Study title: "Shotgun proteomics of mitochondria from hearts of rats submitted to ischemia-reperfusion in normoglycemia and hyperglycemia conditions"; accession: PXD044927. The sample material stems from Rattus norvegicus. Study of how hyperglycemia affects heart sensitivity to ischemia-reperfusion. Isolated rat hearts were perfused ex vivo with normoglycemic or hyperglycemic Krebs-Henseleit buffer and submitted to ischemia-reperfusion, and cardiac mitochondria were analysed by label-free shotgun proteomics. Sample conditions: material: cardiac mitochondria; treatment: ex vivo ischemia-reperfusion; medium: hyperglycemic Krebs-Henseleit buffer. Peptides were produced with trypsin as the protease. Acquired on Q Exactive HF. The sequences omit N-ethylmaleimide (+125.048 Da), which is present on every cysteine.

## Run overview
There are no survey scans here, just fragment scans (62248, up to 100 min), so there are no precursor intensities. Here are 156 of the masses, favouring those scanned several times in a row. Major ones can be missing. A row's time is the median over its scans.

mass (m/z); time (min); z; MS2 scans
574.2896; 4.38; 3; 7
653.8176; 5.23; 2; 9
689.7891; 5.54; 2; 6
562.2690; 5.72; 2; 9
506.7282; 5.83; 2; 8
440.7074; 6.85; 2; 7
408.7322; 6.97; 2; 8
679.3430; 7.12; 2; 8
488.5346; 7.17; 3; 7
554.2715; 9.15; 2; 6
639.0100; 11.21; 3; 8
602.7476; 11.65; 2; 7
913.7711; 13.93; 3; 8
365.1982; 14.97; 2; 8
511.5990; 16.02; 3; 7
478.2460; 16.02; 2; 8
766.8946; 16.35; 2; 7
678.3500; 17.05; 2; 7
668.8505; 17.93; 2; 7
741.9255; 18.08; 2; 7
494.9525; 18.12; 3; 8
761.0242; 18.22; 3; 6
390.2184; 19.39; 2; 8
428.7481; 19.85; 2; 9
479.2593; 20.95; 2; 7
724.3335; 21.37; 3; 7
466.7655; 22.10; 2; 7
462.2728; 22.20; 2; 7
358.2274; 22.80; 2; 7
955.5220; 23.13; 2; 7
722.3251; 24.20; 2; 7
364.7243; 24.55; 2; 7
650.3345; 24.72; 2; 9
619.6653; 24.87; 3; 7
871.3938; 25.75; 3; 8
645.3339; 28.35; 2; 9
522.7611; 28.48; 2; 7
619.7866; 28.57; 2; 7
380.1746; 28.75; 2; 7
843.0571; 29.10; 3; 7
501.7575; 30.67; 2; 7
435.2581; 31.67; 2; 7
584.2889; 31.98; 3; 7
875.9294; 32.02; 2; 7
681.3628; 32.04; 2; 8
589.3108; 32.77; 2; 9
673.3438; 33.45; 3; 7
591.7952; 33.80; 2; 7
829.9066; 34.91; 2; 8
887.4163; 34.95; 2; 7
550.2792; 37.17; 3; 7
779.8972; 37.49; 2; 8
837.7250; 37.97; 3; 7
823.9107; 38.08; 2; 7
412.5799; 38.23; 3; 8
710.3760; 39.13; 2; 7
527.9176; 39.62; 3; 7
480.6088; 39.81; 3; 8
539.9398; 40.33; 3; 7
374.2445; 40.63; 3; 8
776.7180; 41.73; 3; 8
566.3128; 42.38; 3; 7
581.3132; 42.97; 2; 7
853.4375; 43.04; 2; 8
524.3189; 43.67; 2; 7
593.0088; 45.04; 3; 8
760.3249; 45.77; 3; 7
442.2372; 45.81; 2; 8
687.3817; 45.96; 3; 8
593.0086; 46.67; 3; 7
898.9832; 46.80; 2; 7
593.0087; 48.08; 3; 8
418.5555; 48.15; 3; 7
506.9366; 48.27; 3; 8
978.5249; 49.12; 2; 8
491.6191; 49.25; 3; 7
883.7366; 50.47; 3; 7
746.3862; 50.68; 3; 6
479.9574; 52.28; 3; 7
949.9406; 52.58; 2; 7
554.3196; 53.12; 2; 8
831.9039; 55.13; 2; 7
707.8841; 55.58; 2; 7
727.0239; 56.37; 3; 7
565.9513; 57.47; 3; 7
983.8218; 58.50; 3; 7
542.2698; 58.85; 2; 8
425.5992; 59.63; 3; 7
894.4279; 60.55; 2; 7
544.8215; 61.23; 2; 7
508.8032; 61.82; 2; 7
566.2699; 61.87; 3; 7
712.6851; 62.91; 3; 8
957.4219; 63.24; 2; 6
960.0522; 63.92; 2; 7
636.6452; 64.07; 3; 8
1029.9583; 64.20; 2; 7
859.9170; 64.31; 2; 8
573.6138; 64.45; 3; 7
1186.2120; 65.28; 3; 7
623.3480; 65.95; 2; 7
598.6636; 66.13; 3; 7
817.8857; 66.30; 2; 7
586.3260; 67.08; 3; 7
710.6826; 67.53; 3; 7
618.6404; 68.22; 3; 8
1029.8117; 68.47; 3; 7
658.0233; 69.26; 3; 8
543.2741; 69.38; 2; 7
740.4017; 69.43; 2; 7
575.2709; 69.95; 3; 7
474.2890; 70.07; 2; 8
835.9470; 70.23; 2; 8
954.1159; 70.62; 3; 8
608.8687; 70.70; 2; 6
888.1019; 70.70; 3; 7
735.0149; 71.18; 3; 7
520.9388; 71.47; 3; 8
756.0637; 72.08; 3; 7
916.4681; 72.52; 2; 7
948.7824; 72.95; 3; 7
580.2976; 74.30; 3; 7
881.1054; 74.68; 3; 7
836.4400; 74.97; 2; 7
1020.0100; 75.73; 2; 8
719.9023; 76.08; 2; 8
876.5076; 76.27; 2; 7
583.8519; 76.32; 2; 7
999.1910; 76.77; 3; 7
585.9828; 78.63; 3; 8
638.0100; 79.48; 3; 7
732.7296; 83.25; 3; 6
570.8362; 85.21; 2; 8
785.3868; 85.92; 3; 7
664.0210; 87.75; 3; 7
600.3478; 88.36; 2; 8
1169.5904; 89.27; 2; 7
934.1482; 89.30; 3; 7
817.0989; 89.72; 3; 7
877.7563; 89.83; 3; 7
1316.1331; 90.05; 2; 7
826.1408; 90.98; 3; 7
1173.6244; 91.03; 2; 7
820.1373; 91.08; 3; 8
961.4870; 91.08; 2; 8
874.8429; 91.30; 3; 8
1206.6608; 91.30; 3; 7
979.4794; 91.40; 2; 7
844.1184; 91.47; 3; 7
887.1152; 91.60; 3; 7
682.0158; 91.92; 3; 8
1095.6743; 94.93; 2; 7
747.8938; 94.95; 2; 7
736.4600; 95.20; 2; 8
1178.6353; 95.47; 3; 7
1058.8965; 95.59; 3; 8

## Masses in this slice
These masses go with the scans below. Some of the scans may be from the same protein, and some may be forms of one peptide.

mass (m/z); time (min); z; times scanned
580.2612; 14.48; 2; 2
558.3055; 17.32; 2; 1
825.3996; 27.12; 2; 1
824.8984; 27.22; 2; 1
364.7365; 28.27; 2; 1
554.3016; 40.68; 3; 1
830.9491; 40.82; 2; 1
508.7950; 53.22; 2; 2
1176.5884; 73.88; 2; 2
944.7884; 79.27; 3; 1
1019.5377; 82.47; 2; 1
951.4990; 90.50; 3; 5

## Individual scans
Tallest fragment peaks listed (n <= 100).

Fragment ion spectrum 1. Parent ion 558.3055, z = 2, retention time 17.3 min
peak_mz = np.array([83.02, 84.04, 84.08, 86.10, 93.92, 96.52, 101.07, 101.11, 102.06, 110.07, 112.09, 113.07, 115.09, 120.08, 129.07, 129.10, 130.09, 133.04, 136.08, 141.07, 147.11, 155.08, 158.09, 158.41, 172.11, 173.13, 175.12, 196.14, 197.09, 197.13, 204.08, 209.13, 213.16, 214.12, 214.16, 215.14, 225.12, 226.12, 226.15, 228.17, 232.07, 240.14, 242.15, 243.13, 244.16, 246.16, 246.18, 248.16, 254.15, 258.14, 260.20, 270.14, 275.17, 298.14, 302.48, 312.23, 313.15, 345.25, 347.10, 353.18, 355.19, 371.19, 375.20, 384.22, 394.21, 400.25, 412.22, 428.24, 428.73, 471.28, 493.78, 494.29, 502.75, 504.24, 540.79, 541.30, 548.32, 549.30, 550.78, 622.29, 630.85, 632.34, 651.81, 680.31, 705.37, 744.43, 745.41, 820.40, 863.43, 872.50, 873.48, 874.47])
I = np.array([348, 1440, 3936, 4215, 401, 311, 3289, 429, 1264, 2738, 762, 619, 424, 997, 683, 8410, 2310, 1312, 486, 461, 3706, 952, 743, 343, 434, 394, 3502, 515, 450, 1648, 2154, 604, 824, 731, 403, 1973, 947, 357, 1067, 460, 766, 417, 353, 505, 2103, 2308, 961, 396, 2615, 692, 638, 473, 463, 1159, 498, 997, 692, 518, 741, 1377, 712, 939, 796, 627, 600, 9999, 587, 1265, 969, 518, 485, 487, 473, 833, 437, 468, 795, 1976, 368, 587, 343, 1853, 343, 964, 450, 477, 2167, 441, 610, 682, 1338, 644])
Candidate: ELQLKEEAR
Certainty: almost certain, 99%
Source protein: FYVE and coiled-coil domain-containing protein 1 (Fyco1, D3Z9D2)
Identified fragments: Imm-E-H2O at 84.04, Imm-K-NH3 at 84.08, Imm-L/I at 86.10, Imm-Q at 101.07, Imm-K at 101.11, a1 at 102.06, Imm-R-NH3 at 112.09, y1-NH3 at 158.09, y1 at 175.12, a2 at 215.14, b2-H2O at 225.12, b2 at 243.13, y2 at 246.16, b3-H2O at 353.18, b3 at 371.19, y3 at 375.20, y7-H2O 2+ at 428.24, y7-NH3 2+ at 428.73, y8 2+ at 493.78, y8 2+ isotope at 494.29, y4 at 504.24, prec-H2O 2+ at 549.30, y7 at 873.48

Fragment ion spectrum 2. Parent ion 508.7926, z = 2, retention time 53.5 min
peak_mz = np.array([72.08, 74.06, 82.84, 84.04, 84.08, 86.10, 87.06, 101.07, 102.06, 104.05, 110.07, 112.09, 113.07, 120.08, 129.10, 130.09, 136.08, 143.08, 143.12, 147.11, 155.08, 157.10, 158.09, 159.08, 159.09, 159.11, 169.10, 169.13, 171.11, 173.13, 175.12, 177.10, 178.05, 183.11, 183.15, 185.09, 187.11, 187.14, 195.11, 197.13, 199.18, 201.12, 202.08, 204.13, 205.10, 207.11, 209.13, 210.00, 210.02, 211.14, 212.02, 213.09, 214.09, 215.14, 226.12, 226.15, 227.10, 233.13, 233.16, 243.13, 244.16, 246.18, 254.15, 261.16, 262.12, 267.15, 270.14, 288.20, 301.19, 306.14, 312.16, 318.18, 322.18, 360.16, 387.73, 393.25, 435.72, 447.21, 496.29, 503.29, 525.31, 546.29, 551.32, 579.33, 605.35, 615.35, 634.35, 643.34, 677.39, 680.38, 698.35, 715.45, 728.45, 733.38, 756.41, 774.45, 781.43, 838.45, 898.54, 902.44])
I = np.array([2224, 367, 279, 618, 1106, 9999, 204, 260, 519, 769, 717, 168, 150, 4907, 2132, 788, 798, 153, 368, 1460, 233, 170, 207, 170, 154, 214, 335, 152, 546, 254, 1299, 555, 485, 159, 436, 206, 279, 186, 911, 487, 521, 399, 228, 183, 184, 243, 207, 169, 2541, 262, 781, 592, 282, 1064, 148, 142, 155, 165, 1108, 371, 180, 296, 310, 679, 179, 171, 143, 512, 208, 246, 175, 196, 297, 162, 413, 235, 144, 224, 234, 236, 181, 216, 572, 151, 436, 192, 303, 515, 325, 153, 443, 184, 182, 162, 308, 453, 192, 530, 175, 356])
Candidate: FLLPVNEGK
Certainty: almost certain, 99%
Source protein: Ribosome maturation protein SBDS (Sbds, Q5RK30)
Identified fragments: Imm-V at 72.08, Imm-E-H2O at 84.04, Imm-K-NH3 at 84.08, Imm-L/I at 86.10, Imm-N at 87.06, Imm-E at 102.06, Imm-F at 120.08, y1-H2O at 129.10, y1-NH3 at 130.09, y1 at 147.11, int PV-CO at 169.13, int LP-CO at 183.15, y2-NH3 at 187.11, int PV at 197.13, y2 at 204.13, int LP at 211.14, a2 at 233.16, b2 at 261.16, y6 2+ at 322.18, y4 at 447.21, y5 at 546.29, y6 at 643.34, y7 at 756.41
Likely also present: LGFM[Oxidation]SAFVK/2 at m/z 508.27, with b2 at 171.11, y2 at 246.18, b3 at 318.18, y3 at 393.25, y5 at 551.32, y6 at 698.35, y8 at 902.44

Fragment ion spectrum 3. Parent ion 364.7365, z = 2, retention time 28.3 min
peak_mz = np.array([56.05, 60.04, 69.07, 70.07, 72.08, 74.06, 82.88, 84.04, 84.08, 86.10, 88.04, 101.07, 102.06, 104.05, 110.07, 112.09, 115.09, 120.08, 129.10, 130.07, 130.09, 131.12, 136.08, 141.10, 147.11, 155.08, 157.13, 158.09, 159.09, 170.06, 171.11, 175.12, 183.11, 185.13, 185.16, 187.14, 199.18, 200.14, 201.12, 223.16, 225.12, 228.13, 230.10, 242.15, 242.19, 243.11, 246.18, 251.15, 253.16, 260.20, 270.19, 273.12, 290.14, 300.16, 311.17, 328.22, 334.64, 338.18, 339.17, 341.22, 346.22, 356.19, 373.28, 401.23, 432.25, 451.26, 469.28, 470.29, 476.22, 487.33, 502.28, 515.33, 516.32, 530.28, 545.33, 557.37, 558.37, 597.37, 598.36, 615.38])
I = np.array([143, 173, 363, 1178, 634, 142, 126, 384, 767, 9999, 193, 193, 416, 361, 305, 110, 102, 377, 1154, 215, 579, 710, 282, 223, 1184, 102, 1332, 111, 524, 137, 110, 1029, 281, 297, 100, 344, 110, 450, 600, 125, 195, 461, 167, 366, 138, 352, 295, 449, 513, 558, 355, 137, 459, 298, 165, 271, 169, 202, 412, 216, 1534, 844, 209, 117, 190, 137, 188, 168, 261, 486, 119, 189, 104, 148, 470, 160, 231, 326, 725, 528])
Candidate: LGVAQIK
Certainty: about even, 40%
Next best: LGQLGLK - less likely, 10%
Source protein: HMG-box containing 3 (Hmgxb3, A0ABK0LRL4), if the peptide is right
Identified fragments, taking the likeliest candidate: Imm-V at 72.08, Imm-Q-NH3 at 84.04, Imm-K-NH3 at 84.08, Imm-L/I at 86.10, Imm-Q at 101.07, y1-H2O at 129.10, y1-NH3 at 130.09, y1 at 147.11, b2 at 171.11, int GVA at 228.13, a3 at 242.19, y2 at 260.20, b4 at 341.22, int GVAQ at 356.19, b5-H2O at 451.26, b5 at 469.28, y5 at 558.37, y6-NH3 at 598.36, y6 at 615.38

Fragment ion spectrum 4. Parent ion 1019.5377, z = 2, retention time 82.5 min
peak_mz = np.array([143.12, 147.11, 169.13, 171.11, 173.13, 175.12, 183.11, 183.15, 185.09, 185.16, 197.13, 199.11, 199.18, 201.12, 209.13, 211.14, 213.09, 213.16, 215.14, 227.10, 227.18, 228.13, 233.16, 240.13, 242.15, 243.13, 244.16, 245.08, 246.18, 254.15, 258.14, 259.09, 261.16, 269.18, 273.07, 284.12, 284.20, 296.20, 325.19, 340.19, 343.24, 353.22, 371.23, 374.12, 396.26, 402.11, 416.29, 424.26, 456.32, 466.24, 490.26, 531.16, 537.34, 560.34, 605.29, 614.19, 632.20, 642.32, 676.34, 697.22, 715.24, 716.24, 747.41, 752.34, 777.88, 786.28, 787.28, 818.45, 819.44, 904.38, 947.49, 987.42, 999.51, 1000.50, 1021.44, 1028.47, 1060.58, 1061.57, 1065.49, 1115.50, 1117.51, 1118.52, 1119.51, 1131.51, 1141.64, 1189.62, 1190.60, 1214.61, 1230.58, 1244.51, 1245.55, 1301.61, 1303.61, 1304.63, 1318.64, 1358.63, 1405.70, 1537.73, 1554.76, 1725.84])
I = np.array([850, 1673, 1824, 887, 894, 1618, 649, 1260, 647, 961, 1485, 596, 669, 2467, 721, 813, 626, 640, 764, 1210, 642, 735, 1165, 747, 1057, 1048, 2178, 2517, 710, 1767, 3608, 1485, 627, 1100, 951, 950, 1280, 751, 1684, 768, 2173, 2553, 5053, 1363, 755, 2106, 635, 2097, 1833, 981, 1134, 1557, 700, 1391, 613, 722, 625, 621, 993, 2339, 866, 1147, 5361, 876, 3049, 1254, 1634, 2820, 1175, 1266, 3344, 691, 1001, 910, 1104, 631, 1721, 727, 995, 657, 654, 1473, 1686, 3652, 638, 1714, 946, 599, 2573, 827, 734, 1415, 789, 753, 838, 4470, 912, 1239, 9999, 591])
Candidate: ISLGLPVGAVINCADNTGAK
Certainty: almost certain, 98%
Source protein: Large ribosomal subunit protein uL14 (Rpl23, P62832)
Identified fragments: y1 at 147.11, a2 at 173.13, b2-H2O at 183.11, b2 at 201.12, int VGA at 228.13, int PVG at 254.15, y3-NH3 at 258.14, int LGL at 284.20, b3-H2O at 296.20, int PVGA at 325.19, a4 at 343.24, b4-H2O at 353.22, b4 at 371.23, int PVGAV at 424.26, y5 at 490.26, int PVGAVI at 537.34, y6 at 605.29, y15 2+ at 777.88, y8 at 904.38, y10 at 1131.51, y11 at 1230.58, y12 at 1301.61, y13 at 1358.63, y15-NH3 at 1537.73, y15 at 1554.76

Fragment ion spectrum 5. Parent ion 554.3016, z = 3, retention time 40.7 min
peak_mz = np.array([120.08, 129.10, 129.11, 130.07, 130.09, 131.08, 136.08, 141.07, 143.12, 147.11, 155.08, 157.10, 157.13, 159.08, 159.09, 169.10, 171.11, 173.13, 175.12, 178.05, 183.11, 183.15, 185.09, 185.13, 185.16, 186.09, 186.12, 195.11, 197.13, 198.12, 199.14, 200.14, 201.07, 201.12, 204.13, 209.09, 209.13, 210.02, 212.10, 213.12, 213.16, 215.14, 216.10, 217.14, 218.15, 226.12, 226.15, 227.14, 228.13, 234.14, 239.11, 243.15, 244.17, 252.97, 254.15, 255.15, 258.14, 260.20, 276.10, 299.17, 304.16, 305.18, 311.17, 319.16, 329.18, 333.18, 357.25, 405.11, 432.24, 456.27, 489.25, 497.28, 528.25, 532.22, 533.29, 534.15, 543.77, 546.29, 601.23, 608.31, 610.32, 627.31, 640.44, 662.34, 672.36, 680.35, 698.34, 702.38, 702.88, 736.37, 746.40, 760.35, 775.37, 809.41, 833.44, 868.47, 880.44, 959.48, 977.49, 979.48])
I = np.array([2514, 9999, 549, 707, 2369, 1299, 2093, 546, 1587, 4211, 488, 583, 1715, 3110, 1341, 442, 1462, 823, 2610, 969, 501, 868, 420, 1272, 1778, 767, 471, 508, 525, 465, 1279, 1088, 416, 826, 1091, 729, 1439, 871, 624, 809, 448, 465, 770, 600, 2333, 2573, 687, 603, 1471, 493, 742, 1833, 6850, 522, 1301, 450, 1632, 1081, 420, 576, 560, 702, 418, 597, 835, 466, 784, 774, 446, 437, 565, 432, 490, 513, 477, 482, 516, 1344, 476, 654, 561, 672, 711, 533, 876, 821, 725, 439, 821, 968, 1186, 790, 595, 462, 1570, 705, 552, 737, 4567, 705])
Candidate: TGVAINKPAEFTVDAK
Certainty: almost certain, 99%
Source protein: Filamin A (Flna, A0A8I5ZV49)
Identified fragments: Imm-F at 120.08, y1-H2O at 129.10, y1-NH3 at 130.09, a2 at 131.08, b2-H2O at 141.07, y1 at 147.11, b2 at 159.08, y2-H2O at 200.14, y2-NH3 at 201.12, y2 at 218.15, int GVA at 228.13, b3 at 258.14, int AIN at 299.17, b4-H2O at 311.17, b4 at 329.18, y3 at 333.18, y4 at 432.24, y9 2+ at 489.25, y5 at 533.29, y11 2+ at 610.32, y6 at 680.35, y13 2+ at 702.38, y7 at 809.41, y8 at 880.44, y9-H2O at 959.48, y9 at 977.49

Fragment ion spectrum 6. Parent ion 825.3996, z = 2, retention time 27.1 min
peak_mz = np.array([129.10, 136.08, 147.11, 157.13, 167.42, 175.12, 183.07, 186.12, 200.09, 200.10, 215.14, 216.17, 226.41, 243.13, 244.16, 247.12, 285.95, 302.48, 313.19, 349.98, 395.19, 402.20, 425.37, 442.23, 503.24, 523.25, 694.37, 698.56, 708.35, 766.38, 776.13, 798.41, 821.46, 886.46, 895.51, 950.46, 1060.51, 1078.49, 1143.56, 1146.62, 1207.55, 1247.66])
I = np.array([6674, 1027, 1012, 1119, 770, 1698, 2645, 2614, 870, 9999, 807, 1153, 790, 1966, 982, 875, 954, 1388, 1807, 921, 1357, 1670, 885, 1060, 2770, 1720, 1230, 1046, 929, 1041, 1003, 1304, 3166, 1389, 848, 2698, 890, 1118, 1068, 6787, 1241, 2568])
Candidate: AQLEEQGQELQM[Oxidation]TK as its M+1 isotope
Certainty: almost certain, 99%
Source protein: FYVE and coiled-coil domain-containing protein 1 (Fyco1, D3Z9D2)
Identified fragments: y1-H2O at 129.10, y1 at 147.11, b2-NH3 at 183.07, b2 at 200.10, b3 at 313.19, y3 at 395.19, b4 at 442.23, y4 at 523.25, y8-CH4SO at 886.46, y8 at 950.46, y9-H2O at 1060.51, y10-CH4SO at 1143.56, y10 at 1207.55

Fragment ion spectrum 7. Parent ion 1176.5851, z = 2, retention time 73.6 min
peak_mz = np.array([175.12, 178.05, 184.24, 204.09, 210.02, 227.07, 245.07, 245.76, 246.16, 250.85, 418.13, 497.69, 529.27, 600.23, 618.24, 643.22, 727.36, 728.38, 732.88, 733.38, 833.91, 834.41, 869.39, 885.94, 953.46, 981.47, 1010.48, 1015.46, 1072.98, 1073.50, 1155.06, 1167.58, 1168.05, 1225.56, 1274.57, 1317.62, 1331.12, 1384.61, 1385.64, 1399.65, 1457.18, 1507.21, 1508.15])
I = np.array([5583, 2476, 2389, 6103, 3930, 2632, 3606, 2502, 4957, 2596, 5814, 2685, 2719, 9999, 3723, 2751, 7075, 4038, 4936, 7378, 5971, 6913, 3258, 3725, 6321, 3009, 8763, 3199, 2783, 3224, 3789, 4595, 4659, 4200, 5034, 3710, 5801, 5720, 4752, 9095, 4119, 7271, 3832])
Candidate: no peptide assigned

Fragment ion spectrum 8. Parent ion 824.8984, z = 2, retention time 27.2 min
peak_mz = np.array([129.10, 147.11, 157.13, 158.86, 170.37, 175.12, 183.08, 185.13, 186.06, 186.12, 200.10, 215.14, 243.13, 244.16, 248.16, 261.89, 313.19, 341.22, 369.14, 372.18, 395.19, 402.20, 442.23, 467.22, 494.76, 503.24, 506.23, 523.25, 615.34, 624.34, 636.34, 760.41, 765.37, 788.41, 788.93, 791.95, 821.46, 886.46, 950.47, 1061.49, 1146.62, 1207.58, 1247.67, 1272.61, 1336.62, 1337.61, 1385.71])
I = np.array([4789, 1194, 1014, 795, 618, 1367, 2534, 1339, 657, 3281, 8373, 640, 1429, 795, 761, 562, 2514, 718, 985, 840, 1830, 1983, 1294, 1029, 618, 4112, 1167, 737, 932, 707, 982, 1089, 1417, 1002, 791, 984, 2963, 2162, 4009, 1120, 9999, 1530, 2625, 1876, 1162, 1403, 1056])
Candidate: AQLEEQGQELQM[Oxidation]TK
Certainty: almost certain, 99%
Source protein: FYVE and coiled-coil domain-containing protein 1 (Fyco1, D3Z9D2)
Identified fragments: y1-H2O at 129.10, y1 at 147.11, b2-NH3 at 183.08, b2 at 200.10, y2 at 248.16, b3 at 313.19, int LEE at 372.18, y3 at 395.19, b4 at 442.23, y8-NH3 2+ at 467.22, y4-NH3 at 506.23, y4 at 523.25, y5 at 636.34, y6 at 765.37, y8-CH4SO at 886.46, y8 at 950.47, y9-NH3 at 1061.49, y10 at 1207.58, y11-CH4SO at 1272.61, y11 at 1336.62, y11 isotope at 1337.61

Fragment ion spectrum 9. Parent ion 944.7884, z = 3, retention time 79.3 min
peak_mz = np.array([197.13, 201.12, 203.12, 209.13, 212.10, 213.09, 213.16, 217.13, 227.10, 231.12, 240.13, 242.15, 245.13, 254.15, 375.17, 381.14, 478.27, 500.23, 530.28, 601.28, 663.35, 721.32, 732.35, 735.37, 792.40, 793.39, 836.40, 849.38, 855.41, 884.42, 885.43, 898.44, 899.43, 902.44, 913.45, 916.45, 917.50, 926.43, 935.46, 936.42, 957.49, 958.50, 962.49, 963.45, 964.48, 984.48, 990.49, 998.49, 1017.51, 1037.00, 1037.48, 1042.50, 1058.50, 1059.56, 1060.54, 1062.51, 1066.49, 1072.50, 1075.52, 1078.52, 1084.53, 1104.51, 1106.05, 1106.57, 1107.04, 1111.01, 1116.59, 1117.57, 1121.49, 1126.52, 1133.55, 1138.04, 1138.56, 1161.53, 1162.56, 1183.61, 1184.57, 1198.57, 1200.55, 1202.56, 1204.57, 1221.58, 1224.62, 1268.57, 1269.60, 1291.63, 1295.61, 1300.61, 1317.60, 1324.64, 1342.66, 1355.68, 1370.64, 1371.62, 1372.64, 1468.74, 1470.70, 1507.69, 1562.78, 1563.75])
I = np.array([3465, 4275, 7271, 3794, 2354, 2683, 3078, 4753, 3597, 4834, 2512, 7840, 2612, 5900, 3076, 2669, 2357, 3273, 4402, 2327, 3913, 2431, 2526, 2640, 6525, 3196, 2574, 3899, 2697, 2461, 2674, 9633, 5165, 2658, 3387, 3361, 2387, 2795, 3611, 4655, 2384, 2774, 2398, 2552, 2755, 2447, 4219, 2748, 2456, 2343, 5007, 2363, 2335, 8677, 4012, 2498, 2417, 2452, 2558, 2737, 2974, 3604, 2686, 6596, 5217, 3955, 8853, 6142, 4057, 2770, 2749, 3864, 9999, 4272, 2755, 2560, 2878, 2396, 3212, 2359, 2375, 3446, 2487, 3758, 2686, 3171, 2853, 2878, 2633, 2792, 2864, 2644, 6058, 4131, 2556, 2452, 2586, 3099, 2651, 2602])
Candidate: LQVEPAVDTSGVQ[Deamidated]CYGPGIEGQGVFR
Certainty: about even, 50%
Next best: LQVEPAVDTSGVQCYGPGIEGQGVFR as its M+1 isotope - less likely, 35%
Source protein: Filamin A (Flna, A0A8I5ZV49)
Identified fragments, taking the likeliest candidate: b2 at 242.15, y4 at 478.27, y10 2+ at 530.28, y6 at 663.35, y7 at 792.40, y9 at 962.49, y10 at 1059.56, y11 at 1116.59, y13 at 1507.69

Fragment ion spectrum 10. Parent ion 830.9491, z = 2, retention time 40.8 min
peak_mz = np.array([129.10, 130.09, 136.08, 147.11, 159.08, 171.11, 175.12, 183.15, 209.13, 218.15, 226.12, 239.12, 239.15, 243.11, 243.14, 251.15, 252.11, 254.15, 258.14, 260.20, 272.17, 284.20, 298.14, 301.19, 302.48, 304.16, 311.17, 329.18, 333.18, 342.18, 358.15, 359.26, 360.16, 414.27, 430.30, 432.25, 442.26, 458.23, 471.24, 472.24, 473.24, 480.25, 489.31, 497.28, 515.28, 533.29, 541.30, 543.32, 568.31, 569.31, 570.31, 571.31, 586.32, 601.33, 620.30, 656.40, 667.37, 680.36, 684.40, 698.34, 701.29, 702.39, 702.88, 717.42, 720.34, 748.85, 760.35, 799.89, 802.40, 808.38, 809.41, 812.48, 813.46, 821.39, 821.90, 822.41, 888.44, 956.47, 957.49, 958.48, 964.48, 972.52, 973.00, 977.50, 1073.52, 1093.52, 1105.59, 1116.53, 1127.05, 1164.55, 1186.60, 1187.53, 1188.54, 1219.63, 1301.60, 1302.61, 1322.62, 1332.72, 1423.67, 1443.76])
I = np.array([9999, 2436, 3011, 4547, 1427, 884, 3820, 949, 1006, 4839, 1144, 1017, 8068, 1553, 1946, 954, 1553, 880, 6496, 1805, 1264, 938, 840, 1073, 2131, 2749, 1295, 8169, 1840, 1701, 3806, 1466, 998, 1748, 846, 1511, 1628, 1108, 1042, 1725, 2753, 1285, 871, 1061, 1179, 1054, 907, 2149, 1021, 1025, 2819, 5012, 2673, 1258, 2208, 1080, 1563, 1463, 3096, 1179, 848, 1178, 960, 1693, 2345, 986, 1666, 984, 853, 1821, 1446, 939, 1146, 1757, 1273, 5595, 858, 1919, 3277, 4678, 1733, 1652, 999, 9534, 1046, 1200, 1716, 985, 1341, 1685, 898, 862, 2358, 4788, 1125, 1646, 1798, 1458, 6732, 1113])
Same neutral mass as scan 5, in a different charge state and at about the same time. Recurring here: that scan's y2, y3, y4, y5, y6, y7, y9 and y13 2+.
Candidate: TGVAINKPAEFTVDAK
Certainty: almost certain, 99%
Source protein: Filamin A (Flna, A0A8I5ZV49)
Identified fragments: y1-H2O at 129.10, y1-NH3 at 130.09, y1 at 147.11, b2 at 159.08, y2 at 218.15, b3 at 258.14, int VAI at 284.20, int PAE at 298.14, a4 at 301.19, b4-H2O at 311.17, b4 at 329.18, y3 at 333.18, a5 at 414.27, y4 at 432.25, b5 at 442.26, y5-H2O at 515.28, y5 at 533.29, b7-NH3 at 667.37, y6 at 680.36, b7 at 684.40, y13 2+ at 702.39, y7 at 809.41, y9 at 977.50, y10 at 1105.59, y11 at 1219.63, y12 at 1332.72, b14 at 1443.76

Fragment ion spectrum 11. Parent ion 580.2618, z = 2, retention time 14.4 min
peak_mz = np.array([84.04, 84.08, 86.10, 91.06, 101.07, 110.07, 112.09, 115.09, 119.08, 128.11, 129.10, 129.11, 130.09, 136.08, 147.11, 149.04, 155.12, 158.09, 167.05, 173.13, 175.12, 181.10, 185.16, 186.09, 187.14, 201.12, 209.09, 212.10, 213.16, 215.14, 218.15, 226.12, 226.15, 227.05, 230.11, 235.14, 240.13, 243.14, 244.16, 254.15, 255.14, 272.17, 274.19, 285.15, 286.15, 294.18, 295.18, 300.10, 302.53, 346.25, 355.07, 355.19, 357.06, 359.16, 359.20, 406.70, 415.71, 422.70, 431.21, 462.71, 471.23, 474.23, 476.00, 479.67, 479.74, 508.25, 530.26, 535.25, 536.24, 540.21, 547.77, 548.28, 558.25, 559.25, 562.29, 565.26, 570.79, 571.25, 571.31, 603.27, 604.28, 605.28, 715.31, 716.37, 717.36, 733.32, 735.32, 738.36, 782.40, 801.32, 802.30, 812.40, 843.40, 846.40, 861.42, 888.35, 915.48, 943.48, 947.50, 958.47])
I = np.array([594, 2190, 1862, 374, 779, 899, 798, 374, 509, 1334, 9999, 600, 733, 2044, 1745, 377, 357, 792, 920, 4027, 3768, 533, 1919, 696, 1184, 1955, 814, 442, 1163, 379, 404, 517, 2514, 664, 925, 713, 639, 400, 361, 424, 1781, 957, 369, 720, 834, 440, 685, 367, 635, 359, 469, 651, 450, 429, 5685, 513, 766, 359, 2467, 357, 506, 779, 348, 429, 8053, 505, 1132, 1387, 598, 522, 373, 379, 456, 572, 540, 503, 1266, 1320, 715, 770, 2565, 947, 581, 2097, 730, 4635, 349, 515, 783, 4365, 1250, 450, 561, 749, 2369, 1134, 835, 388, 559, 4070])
Candidate: CATREDSPR
Certainty: almost certain, 99%
Source protein: Four and a half LIM domains protein 1 (Fhl1, Q9WUH4)
Identified fragments: Imm-E-H2O at 84.04, Imm-R-NH3 at 112.09, Imm-R at 129.11, y1-NH3 at 158.09, y1 at 175.12, y2-NH3 at 255.14, y2 at 272.17, b2 at 300.10, y3 at 359.20, y4 at 474.23, prec-H2O 2+ at 571.25, y5 at 603.27, b6 at 801.32, y7-NH3 at 843.40, b7 at 888.35

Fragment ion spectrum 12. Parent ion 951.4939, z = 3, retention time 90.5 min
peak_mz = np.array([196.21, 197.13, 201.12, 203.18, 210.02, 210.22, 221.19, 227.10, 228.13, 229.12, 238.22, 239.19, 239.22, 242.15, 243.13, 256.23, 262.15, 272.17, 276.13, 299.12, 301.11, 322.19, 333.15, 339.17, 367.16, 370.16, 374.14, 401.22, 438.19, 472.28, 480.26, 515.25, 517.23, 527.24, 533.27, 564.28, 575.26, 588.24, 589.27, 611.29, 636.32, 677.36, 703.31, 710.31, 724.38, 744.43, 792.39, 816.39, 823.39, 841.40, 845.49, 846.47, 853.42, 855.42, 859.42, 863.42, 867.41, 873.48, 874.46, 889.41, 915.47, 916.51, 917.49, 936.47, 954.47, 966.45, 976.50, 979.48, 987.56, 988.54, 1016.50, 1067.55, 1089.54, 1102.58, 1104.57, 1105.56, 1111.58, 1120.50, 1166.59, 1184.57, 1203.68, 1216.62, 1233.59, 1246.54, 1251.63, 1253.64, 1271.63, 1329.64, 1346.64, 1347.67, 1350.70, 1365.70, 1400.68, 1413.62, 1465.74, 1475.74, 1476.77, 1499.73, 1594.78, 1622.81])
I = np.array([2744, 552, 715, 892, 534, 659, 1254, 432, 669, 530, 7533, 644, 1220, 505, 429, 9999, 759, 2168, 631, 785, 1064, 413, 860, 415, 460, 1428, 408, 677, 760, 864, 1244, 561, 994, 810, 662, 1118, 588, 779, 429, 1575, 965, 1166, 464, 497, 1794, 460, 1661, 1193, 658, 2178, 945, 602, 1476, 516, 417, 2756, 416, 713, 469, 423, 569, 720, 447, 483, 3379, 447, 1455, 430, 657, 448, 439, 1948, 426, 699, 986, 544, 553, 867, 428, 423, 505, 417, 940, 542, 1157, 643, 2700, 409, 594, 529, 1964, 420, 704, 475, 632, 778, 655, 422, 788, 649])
Candidate: no reliable match

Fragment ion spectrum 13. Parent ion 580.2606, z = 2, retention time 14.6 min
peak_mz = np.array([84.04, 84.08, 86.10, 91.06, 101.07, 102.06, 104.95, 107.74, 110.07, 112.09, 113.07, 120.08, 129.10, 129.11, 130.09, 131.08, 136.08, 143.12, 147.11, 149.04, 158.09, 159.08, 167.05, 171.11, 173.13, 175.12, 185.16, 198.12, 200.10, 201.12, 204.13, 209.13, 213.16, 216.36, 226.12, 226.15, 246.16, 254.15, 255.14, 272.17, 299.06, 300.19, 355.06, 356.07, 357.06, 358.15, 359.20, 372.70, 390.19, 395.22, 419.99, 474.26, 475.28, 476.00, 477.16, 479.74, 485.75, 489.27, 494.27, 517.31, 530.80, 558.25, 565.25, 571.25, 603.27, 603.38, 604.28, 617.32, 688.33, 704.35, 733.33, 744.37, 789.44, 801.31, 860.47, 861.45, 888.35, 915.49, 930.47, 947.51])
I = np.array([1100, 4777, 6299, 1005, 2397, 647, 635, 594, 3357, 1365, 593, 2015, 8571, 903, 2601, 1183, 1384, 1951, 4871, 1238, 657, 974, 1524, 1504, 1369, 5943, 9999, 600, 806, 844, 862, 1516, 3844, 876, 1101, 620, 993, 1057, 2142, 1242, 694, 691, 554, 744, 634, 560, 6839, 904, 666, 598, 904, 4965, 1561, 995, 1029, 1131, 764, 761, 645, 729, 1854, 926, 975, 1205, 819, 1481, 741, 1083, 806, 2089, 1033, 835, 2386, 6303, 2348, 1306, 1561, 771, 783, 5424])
Same precursor as scan 11 and at about the same time. Recurring here: that scan's b6, b7, y1, y2, y3 and y5.
Candidate: CATREDSPR
Certainty: highly likely, 95%
Source protein: Four and a half LIM domains protein 1 (Fhl1, Q9WUH4)
Identified fragments: Imm-E-H2O at 84.04, Imm-E at 102.06, Imm-R-NH3 at 112.09, Imm-R at 129.11, y1-NH3 at 158.09, y1 at 175.12, y2-NH3 at 255.14, y2 at 272.17, y3 at 359.20, prec-H2O 2+ at 571.25, y5 at 603.27, b6 at 801.31, b7 at 888.35

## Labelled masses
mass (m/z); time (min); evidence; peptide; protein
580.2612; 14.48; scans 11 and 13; CATREDSPR; Fhl1
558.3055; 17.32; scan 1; ELQLKEEAR; Fyco1
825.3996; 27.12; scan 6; AQLEEQGQELQM[Oxidation]TK as its M+1 isotope; Fyco1
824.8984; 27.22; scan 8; AQLEEQGQELQM[Oxidation]TK; Fyco1
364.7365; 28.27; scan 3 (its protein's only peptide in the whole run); LGVAQIK (only a guess); Hmgxb3, if the peptide is right (rests on one peptide)
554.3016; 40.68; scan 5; TGVAINKPAEFTVDAK; Flna
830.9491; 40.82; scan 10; TGVAINKPAEFTVDAK; Flna
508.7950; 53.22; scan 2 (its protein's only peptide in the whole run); FLLPVNEGK; Sbds (rests on one peptide)
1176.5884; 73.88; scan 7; unknown; -
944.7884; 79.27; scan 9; LQVEPAVDTSGVQ[Deamidated]CYGPGIEGQGVFR (uncertain); Flna
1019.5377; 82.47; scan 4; ISLGLPVGAVINCADNTGAK; Rpl23
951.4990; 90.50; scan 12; unknown; -

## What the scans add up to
- Scans 1, 6 and 8: 2 peptides of FYVE and coiled-coil domain-containing protein 1 (Fyco1, D3Z9D2). These scans cover residues 424-432 and 1003-1016 of its 1451 residues.
- Scans 5, 9 and 10: 2 peptides of Filamin A (Flna, A0A8I5ZV49). These scans cover residues 685-700 and 1247-1272 of its 2647 residues.